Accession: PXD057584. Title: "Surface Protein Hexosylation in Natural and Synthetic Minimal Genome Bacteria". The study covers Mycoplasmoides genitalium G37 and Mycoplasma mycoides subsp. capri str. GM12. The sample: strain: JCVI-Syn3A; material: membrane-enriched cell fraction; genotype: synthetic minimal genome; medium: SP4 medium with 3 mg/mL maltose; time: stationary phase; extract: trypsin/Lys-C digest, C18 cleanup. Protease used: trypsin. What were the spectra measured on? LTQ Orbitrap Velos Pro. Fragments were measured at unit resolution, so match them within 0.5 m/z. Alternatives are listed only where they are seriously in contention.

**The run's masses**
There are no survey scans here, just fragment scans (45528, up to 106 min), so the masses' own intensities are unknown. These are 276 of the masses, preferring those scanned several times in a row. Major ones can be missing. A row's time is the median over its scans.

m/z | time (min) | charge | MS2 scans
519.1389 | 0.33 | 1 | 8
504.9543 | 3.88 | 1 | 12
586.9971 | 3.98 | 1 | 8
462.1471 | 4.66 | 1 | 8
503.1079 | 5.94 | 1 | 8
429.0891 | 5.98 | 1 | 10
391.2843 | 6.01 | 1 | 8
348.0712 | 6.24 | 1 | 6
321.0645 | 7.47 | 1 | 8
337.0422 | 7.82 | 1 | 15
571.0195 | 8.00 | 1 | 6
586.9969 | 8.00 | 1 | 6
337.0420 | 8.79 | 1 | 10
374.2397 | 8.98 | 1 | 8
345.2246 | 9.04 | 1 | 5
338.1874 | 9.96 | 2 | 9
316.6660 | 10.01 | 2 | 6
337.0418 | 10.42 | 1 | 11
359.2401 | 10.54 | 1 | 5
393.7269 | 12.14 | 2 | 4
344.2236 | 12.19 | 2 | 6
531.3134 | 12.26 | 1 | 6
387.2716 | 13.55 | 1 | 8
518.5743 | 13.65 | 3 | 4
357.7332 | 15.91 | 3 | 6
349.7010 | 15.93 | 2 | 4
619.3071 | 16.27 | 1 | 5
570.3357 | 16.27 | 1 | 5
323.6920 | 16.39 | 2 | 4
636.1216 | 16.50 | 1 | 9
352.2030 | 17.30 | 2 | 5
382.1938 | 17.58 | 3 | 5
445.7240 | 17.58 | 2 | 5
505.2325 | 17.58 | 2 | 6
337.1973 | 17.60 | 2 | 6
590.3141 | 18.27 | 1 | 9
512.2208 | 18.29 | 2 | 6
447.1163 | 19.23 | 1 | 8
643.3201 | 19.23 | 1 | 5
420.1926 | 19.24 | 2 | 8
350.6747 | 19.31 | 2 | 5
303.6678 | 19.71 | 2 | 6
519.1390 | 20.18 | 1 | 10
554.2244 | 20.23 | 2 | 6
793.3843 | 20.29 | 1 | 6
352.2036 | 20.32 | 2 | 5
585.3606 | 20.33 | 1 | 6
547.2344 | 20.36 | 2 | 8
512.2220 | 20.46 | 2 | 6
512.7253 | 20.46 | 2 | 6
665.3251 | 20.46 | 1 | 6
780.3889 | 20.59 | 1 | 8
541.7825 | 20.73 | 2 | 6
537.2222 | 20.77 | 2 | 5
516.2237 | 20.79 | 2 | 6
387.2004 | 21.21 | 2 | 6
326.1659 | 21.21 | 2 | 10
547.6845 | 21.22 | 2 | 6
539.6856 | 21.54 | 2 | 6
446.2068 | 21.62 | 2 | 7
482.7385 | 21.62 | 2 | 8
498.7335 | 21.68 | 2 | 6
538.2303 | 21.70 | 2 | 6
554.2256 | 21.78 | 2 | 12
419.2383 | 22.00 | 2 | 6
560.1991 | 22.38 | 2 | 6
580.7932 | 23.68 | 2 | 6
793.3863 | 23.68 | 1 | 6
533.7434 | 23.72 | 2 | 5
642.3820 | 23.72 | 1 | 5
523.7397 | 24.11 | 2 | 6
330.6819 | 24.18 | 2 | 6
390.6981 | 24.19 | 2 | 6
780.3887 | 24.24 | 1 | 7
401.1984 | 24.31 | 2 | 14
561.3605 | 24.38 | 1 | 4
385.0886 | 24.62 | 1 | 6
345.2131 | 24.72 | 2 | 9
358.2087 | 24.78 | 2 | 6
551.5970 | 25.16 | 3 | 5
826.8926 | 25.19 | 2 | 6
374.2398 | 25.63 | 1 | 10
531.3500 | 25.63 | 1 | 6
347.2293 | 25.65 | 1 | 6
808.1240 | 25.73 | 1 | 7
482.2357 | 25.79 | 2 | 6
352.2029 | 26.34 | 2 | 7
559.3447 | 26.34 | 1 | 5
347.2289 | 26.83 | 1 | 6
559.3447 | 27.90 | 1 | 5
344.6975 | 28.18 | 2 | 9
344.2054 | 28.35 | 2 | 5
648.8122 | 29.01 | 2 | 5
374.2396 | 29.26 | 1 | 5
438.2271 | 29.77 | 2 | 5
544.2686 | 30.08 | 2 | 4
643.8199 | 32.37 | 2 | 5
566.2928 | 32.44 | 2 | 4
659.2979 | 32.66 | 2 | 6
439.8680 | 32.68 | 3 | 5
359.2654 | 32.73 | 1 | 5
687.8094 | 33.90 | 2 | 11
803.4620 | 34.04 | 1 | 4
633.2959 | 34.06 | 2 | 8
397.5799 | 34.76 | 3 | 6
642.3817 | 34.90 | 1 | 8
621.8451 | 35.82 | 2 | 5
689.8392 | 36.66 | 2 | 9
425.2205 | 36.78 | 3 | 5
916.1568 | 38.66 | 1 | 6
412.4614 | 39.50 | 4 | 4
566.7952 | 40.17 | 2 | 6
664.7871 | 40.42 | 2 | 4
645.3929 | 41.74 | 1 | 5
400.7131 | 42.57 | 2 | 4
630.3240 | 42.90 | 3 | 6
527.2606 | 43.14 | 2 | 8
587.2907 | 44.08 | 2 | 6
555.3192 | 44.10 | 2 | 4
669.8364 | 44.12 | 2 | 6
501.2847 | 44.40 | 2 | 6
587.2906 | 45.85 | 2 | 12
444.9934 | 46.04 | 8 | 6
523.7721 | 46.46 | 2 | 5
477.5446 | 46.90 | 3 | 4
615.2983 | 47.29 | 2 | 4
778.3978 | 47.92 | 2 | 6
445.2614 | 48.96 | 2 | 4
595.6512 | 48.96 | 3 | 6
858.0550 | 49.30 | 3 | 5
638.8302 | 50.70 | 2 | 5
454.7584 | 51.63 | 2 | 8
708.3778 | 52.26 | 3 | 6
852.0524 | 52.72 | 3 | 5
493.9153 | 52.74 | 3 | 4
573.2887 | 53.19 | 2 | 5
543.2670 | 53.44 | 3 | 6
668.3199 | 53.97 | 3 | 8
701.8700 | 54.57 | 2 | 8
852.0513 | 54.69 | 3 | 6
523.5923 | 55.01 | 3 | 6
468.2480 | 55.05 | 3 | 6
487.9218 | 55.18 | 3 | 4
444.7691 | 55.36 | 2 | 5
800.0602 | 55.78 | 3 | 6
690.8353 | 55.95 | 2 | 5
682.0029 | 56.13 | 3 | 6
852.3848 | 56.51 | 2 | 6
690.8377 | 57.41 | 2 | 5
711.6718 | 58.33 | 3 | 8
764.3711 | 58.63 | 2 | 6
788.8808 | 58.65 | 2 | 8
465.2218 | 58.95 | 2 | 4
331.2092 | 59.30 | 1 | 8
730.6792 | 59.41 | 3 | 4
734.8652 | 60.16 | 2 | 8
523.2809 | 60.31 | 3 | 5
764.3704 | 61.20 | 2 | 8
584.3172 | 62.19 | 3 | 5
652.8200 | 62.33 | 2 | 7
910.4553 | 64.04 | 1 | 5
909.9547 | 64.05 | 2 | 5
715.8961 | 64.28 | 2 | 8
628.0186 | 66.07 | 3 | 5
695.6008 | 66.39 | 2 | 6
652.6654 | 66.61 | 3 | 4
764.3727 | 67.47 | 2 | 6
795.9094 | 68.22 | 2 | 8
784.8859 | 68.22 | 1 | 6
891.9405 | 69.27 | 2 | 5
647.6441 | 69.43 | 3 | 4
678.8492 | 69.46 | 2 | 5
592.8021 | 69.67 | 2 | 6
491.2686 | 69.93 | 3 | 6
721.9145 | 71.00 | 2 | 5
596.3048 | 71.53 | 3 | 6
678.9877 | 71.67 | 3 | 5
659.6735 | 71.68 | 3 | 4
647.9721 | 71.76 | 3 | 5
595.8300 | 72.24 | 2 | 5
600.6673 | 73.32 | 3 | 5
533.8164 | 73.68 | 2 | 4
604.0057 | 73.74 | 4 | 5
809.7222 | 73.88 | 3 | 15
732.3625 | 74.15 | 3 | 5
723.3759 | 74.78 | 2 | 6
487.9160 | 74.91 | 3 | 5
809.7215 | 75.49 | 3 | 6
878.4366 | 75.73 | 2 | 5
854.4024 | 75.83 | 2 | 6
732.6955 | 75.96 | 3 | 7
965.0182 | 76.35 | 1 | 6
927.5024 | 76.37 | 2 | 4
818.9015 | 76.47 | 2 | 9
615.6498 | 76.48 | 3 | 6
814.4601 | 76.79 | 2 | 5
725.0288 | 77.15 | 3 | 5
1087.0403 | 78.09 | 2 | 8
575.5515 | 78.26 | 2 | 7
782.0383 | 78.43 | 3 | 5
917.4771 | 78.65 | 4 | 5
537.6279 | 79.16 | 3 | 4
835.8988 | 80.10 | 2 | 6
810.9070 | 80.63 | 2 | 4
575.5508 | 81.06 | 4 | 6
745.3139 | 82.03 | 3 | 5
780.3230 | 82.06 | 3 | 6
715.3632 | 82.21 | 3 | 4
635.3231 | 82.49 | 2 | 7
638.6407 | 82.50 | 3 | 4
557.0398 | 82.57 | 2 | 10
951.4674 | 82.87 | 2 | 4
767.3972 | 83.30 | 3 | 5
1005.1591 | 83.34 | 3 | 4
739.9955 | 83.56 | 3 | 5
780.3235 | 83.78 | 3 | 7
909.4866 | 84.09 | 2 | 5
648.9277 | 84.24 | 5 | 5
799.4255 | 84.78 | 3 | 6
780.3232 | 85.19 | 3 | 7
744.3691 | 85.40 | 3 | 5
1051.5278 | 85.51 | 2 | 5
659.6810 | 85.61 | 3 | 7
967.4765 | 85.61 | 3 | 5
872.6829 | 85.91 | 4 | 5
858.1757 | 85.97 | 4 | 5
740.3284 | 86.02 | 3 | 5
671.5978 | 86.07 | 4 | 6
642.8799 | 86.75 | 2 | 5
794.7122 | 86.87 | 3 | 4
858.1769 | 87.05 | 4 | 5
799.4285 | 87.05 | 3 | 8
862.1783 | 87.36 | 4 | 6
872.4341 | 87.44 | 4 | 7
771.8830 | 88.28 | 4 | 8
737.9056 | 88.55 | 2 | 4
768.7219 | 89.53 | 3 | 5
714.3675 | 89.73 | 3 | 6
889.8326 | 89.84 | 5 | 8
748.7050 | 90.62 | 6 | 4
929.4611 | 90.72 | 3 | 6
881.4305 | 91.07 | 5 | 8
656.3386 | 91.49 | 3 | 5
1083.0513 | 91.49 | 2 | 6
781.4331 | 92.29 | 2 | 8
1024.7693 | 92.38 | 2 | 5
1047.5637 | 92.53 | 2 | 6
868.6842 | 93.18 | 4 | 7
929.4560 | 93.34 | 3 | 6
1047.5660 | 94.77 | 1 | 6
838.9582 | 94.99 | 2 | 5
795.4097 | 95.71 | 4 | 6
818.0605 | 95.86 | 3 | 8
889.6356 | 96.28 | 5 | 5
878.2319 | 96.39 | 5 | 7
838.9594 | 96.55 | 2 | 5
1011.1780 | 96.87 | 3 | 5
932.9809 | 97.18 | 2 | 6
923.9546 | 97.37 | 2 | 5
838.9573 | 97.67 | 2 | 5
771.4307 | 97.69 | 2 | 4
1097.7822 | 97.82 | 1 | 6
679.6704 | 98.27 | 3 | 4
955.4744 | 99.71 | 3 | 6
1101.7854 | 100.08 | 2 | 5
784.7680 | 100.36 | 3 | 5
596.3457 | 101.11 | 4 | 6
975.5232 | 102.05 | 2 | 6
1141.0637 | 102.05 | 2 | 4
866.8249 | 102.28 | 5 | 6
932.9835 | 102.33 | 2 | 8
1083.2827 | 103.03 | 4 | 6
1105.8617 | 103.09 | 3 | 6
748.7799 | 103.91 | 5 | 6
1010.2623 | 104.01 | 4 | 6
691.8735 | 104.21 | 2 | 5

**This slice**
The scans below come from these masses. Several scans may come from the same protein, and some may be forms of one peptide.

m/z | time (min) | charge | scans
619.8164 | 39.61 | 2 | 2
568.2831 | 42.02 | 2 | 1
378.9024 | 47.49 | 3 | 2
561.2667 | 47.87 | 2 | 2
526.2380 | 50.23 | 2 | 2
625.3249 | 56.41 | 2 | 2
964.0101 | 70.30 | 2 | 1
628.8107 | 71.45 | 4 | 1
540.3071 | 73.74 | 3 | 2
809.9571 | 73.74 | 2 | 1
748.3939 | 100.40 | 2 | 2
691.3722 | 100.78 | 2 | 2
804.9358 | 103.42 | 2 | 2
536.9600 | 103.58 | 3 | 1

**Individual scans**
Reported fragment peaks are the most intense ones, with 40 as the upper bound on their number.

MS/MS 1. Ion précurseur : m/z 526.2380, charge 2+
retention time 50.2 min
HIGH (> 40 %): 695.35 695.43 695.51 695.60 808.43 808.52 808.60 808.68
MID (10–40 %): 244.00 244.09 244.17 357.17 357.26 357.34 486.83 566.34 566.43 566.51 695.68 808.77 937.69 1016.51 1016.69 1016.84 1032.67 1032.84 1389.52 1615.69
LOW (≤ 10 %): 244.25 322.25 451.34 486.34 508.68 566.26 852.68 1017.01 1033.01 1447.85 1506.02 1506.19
Peaks accounted for: 244.09 is b2; 322.25 is y2; 357.26 is b3; 451.34 is y3; 486.34 is b4; 566.43 is y4; 695.43 is y5; 808.60 is y6
Potential peptides:
  DQIEDEFR (prob. 0.90)

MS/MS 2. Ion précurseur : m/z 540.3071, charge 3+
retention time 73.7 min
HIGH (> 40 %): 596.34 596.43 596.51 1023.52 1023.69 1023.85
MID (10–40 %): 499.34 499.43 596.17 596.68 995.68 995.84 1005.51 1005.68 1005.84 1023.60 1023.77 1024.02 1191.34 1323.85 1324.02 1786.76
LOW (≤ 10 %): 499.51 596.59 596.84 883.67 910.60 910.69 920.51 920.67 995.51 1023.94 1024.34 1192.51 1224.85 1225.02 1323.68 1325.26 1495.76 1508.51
Peaks accounted for: 499.43 is y5; 596.51 is y6; 910.69 is b8; 920.67 is y9; 1005.68 is b9-H2O; 1023.69 is b9
Potential peptides:
  VIHYSVPNIPGAVPR (prob. 0.50)
  other (prob. 0.50)

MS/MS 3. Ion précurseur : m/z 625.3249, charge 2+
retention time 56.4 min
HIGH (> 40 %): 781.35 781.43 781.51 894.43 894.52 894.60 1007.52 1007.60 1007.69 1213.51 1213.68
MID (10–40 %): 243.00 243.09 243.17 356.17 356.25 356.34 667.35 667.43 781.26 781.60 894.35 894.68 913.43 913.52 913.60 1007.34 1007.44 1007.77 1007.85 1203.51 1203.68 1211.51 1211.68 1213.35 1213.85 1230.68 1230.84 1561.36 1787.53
Peaks accounted for: 243.09 is b2; 356.25 is b3; 667.43 is y5; 781.43 is y6; 894.52 is y7; 1007.69 is y8
Potential peptides:
  LEILNNDYQK (prob. 0.90)

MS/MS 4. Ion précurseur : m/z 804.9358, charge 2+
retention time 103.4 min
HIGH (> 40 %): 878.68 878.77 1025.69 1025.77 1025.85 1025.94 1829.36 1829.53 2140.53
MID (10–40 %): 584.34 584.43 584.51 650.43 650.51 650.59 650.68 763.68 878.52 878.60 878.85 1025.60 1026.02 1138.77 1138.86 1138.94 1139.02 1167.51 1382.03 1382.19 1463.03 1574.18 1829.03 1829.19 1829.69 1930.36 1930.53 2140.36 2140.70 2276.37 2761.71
Peaks accounted for: 584.43 is b5; 650.51 is y5; 763.68 is y6; 878.68 is y7; 1025.77 is y8; 1138.94 is y9; 1382.03 is y11; 1463.03 is b12
Potential peptides:
  INDQLFDINYLIK (prob. 0.90)

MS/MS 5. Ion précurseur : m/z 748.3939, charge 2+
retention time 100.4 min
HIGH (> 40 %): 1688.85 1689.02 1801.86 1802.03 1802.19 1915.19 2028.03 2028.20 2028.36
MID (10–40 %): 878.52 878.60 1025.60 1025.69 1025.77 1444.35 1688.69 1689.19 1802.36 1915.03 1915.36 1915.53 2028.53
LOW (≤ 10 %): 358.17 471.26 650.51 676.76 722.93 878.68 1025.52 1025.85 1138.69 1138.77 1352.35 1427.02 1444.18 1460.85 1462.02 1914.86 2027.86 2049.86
Compared with scan 4, the neutral mass is about 113.08 Da lighter. Shared peaks include that scan's y5, y7, y8 and y9. Shifted by that mass: scan 4's b5 to 471.26 (b4 here).
Peaks accounted for: 358.17 is b3; 471.26 is b4; 650.51 is y5; 878.60 is y7; 1025.69 is y8; 1138.77 is y9
Potential peptides:
  NDQLFDINYLIK (prob. 0.65)
  other (prob. 0.35)

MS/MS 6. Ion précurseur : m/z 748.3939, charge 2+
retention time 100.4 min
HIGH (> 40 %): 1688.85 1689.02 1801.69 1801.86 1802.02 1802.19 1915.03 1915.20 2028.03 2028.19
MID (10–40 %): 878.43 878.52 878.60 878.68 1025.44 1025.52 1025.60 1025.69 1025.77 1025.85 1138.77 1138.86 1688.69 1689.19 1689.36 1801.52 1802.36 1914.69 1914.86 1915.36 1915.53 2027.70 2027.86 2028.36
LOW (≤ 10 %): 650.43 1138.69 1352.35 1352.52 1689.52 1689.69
Relative to scan 4, the neutral mass is about 113.08 Da lighter. The peaks in common include that scan's y5, y7, y8 and y9.
Peaks accounted for: 650.43 is y5; 878.60 is y7; 1025.69 is y8; 1138.77 is y9
Potential peptides:
  NDQLFDINYLIK (prob. 0.70)
  other (prob. 0.30)

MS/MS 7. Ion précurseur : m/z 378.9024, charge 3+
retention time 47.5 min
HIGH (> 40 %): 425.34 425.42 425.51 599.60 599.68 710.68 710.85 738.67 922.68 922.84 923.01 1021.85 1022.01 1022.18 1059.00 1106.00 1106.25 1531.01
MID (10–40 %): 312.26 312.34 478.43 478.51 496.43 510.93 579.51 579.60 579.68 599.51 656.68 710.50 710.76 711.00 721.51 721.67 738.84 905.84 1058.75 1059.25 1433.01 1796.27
Peaks accounted for: 312.26 is y2; 425.51 is y3; 579.60 is b5; 710.68 is b6; 905.84 is y7-NH3; 922.84 is y7; 1022.01 is y8
Potential peptides:
  LVRPIMIHR (prob. 0.90)

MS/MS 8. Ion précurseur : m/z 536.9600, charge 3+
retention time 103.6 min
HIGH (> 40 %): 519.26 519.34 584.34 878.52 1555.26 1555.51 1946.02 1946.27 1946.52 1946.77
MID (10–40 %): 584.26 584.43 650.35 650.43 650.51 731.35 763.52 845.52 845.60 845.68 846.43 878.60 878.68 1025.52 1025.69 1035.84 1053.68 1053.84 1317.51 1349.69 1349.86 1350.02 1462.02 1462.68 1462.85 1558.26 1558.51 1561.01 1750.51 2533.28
The same neutral mass as scan 4, in a different charge state and at about the same time. Shared peaks include scan 4's b5, b12, y5, y6, y7 and y8.
Peaks accounted for: 519.34 is y4-NH3; 584.34 is b5; 650.43 is y5; 731.35 is b6; 763.52 is y6; 878.52 is y7; 1025.69 is y8; 1349.86 is b11; 1462.85 is b12
Potential peptides:
  INDQLFDINYLIK (prob. 0.90)

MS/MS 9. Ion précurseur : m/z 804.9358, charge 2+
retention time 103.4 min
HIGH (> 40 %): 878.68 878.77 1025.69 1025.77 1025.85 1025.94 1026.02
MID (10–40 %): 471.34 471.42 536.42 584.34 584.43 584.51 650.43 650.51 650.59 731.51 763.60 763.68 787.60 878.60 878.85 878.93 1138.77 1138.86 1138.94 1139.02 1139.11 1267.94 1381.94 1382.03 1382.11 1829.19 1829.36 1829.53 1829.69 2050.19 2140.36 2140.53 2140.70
Same precursor as scan 4 and at about the same time. Shared peaks include that scan's b5, y5, y6, y7, y8, y9 and y11.
Peaks accounted for: 471.42 is b4; 536.42 is y4; 584.43 is b5; 650.51 is y5; 731.51 is b6; 763.68 is y6; 878.68 is y7; 1025.85 is y8; 1138.94 is y9; 1382.03 is y11
Potential peptides:
  INDQLFDINYLIK (prob. 0.90)

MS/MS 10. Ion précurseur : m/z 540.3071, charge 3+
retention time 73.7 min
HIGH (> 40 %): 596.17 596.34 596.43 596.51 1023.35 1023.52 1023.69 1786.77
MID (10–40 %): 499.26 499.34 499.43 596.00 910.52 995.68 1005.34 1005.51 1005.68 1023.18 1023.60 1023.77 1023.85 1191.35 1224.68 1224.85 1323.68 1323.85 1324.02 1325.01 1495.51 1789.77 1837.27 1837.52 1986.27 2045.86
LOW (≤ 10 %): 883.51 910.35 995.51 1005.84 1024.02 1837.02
Peaks accounted for: 499.34 is y5; 596.34 is y6; 910.52 is b8; 1005.51 is b9-H2O; 1023.52 is b9
Potential peptides:
  VIHYSVPNIPGAVPR (prob. 0.40)
  other (prob. 0.60)

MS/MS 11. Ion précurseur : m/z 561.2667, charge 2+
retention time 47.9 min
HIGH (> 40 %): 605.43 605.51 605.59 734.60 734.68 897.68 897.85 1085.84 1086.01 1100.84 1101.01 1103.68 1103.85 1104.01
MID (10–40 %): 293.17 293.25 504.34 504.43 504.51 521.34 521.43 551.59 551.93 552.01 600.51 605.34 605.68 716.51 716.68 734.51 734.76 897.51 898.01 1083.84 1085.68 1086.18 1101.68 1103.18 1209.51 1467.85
Peaks accounted for: 504.43 is y4; 600.51 is b5-H2O; 605.51 is y5; 716.51 is y6-H2O; 734.60 is y6; 897.68 is y7
Potential peptides:
  [Gln->pyro-Glu]-QLYETYGHK (prob. 0.90)

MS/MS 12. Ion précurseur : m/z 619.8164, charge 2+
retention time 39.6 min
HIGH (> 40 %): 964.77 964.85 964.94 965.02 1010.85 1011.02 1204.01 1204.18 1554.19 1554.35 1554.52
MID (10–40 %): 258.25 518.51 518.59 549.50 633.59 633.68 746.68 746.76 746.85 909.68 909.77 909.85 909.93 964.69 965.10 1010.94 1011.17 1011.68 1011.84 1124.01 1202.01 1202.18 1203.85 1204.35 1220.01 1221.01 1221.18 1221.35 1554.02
Peaks accounted for: 518.51 is y4; 633.59 is y5; 746.76 is y6; 909.85 is y7; 964.85 is b8; 1010.85 is y8; 1124.01 is y9
Potential peptides:
  DLTYIDKDQK (prob. 0.90)

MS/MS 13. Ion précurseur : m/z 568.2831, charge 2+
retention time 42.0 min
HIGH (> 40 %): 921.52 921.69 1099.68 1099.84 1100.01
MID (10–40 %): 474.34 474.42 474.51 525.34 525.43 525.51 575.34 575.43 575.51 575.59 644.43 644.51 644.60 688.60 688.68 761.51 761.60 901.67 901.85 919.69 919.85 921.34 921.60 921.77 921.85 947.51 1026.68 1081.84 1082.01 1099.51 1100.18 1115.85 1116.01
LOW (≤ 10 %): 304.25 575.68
Peaks accounted for: 304.25 is b3 or y2; 474.42 is y4; 575.51 is y5; 644.51 is b7-H2O; 688.60 is y6; 901.67 is y9-H2O; 919.85 is y9
Potential peptides:
  ESSGSLTGLER (prob. 0.85)
  other (prob. 0.15)

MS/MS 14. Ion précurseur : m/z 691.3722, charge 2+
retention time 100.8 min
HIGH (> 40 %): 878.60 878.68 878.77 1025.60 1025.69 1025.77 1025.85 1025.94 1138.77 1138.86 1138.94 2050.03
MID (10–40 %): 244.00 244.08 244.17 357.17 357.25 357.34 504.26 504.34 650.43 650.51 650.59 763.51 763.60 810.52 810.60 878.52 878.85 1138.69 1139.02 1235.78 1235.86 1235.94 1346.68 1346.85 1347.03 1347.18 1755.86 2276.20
Relative to scan 4, the neutral mass is about 227.13 Da lighter. The peaks in common include scan 4's y5, y6, y7, y8 and y9. Shifted by that mass: scan 4's b5 to 357.25 (b3 here), b12 to 1235.86 (b10 here).
Peaks accounted for: 244.08 is b2; 357.25 is b3; 504.34 is b4; 650.51 is y5; 763.60 is y6; 878.68 is y7; 1025.77 is y8; 1138.86 is y9; 1235.86 is b10
Potential peptides:
  DQLFDINYLIK (prob. 0.90)

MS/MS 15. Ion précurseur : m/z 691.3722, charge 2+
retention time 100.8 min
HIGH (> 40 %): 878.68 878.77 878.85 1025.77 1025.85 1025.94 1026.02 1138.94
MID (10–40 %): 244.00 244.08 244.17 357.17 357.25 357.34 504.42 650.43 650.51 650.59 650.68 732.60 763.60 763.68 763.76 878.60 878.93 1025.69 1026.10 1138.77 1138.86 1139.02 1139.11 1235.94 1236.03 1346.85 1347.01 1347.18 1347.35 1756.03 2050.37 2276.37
Same precursor as scan 14 and at about the same time. Shared peaks include scan 14's b3, b4, b10, y5, y6, y7, y8 and y9.
Peaks accounted for: 244.08 is b2; 357.25 is b3; 504.42 is b4; 650.59 is y5; 732.60 is b6; 763.68 is y6; 878.77 is y7; 1025.85 is y8; 1138.94 is y9; 1235.94 is b10
Potential peptides:
  DQLFDINYLIK (prob. 0.90)

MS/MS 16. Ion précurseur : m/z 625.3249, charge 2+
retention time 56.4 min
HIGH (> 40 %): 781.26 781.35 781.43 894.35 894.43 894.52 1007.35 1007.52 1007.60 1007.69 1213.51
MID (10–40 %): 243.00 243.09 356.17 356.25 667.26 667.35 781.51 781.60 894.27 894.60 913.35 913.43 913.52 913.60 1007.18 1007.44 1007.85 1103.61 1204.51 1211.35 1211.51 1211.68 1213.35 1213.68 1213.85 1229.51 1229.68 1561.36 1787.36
The same precursor as scan 3 and at about the same time. Shared peaks include scan 3's b2, b3, y5, y6, y7 and y8.
Peaks accounted for: 243.09 is b2; 356.17 is b3; 667.35 is y5; 781.35 is y6; 894.43 is y7; 1007.52 is y8; 1103.61 is b9
Potential peptides:
  LEILNNDYQK (prob. 0.99)

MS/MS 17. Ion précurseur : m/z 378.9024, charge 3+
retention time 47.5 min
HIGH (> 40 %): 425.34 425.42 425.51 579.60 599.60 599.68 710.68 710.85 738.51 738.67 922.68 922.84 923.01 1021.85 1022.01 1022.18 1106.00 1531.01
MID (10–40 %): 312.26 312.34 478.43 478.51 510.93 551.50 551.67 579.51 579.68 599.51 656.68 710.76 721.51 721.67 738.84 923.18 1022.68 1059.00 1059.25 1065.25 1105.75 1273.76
The same precursor as scan 7 and at about the same time. The peaks in common include that scan's b5, b6, y2, y3, y7 and y8.
Peaks accounted for: 312.26 is y2; 425.42 is y3; 551.67 is a5; 579.60 is b5; 710.68 is b6; 922.84 is y7; 1022.01 is y8
Potential peptides:
  LVRPIMIHR (prob. 0.95)

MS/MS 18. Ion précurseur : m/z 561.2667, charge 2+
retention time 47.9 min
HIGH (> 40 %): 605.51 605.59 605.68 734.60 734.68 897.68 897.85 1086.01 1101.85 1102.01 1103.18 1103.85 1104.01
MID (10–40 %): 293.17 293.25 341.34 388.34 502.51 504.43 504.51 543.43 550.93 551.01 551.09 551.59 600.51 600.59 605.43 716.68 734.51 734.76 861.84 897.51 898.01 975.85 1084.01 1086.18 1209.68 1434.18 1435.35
Same precursor as scan 11 and at about the same time. The peaks in common include scan 11's y4, y5, y6 and y7.
Peaks accounted for: 341.34 is y3; 388.34 is b3; 504.51 is y4; 600.51 is b5-H2O; 605.59 is y5; 716.68 is y6-H2O; 734.68 is y6; 897.85 is y7; 975.85 is b8
Potential peptides:
  [Gln->pyro-Glu]-QLYETYGHK (prob. 0.90)

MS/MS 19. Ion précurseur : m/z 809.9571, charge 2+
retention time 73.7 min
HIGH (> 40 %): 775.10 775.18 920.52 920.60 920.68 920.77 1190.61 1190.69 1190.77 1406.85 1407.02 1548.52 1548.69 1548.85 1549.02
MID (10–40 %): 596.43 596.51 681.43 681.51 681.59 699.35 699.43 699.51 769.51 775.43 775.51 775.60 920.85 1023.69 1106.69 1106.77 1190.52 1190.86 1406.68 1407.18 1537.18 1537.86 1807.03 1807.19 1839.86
Peaks accounted for: 596.43 is y6; 681.51 is b6-H2O; 699.43 is b6; 920.68 is y9; 1023.69 is b9; 1106.77 is y11; 1407.02 is y13
Potential peptides:
  VIHYSVPNIPGAVPR (prob. 0.75)
  other (prob. 0.25)

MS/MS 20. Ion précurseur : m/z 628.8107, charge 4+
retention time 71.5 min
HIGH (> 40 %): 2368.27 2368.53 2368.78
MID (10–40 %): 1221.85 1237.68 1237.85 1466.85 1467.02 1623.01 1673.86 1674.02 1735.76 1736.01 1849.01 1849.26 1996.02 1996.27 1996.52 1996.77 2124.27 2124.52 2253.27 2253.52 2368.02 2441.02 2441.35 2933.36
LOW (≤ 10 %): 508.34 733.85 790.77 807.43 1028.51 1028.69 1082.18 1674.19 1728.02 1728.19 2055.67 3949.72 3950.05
Peaks accounted for: 733.85 is y12^2+; 1028.69 is b9-H2O; 1221.85 is y10-NH3; 1466.85 is y12; 1623.01 is y13; 1736.01 is y14; 1849.01 is y15; 1996.27 is y16; 2124.27 is y17; 2253.52 is y18; 2368.53 is y19
Potential peptides:
  GSDEQFILRPMNC[Carbamidomethyl]PHHIAVYK (prob. 0.90)

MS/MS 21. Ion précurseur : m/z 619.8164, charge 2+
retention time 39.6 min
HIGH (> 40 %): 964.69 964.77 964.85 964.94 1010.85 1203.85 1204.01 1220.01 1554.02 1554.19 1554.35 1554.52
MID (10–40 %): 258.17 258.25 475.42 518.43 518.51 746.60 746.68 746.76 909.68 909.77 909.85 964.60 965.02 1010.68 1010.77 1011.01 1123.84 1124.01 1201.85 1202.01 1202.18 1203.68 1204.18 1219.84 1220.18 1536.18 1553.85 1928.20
The same precursor as scan 12 and at about the same time. Recurring here: that scan's b8, y4, y6, y7, y8 and y9.
Peaks accounted for: 475.42 is b4-H2O; 518.43 is y4; 746.68 is y6; 909.77 is y7; 964.77 is b8; 1010.85 is y8; 1123.84 is y9
Potential peptides:
  DLTYIDKDQK (prob. 0.90)

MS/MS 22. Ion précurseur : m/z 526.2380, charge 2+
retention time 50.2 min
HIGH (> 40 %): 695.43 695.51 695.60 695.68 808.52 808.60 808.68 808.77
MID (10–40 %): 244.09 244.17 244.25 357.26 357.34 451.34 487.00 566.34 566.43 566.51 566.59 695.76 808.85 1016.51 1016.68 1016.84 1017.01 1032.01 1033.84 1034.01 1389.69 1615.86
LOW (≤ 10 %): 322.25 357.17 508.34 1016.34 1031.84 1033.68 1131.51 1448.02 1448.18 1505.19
The same precursor as scan 1 and at about the same time. Shared peaks include scan 1's b2, b3, y2, y3, y4, y5 and y6.
Peaks accounted for: 244.17 is b2; 322.25 is y2; 357.26 is b3; 451.34 is y3; 566.43 is y4; 695.51 is y5; 808.68 is y6
Potential peptides:
  DQIEDEFR (prob. 0.90)

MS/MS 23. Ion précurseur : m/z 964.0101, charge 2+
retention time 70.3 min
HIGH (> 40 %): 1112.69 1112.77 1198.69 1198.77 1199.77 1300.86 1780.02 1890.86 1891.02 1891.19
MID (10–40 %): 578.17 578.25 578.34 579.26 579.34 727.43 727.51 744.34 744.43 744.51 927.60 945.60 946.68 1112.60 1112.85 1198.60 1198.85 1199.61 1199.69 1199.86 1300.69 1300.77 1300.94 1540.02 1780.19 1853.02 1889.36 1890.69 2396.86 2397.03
Peaks accounted for: 727.51 is y8-NH3; 744.43 is y8; 1112.77 is y12; 1540.02 is y16
Potential peptides:
  [Carbamidomethyl]-NTDKDALGVLVSGTPGTPK (prob. 0.20)
  NTD[Carbamidomethyl]KDALGVLVSGTPGTPK (prob. 0.05)
  other (prob. 0.75)

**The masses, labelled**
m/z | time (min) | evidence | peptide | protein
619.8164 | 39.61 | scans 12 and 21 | DLTYIDKDQK | thrS
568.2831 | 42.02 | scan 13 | ESSGSLTGLER | thrS
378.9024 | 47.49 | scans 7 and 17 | LVRPIMIHR | thrS
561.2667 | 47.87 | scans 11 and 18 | [Gln->pyro-Glu]-QLYETYGHK | ald
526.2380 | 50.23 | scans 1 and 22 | DQIEDEFR | thrS
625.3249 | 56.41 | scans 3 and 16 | LEILNNDYQK | thrS
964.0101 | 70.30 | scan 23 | [Carbamidomethyl]-NTDKDALGVLVSGTPGTPK (only a guess) | ald, if the peptide is right
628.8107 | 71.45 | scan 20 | GSDEQFILRPMNC[Carbamidomethyl]PHHIAVYK | thrS
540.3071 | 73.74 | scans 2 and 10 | VIHYSVPNIPGAVPR (uncertain) | ald, if the peptide is right
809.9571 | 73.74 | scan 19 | VIHYSVPNIPGAVPR (uncertain) | ald, if the peptide is right
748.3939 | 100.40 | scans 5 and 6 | NDQLFDINYLIK (uncertain) | thrS, if the peptide is right
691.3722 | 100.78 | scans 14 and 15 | DQLFDINYLIK | thrS
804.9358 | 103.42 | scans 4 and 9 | INDQLFDINYLIK | thrS
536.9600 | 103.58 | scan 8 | INDQLFDINYLIK | thrS

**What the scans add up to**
- Scans 1, 3, 4, 7, 8, 9, 12, 13, 14, 15, 16, 17, 20, 21 and 22: 8 peptides of Threonine--tRNA ligase (thrS, A0AAE2EIW6, Mycoplasma mycoides). These scans cover residues 36-48, 142-151, 321-341, 364-374, 390-397 and 497-515 of its 639 residues. Scans 5 and 6 may belong here too.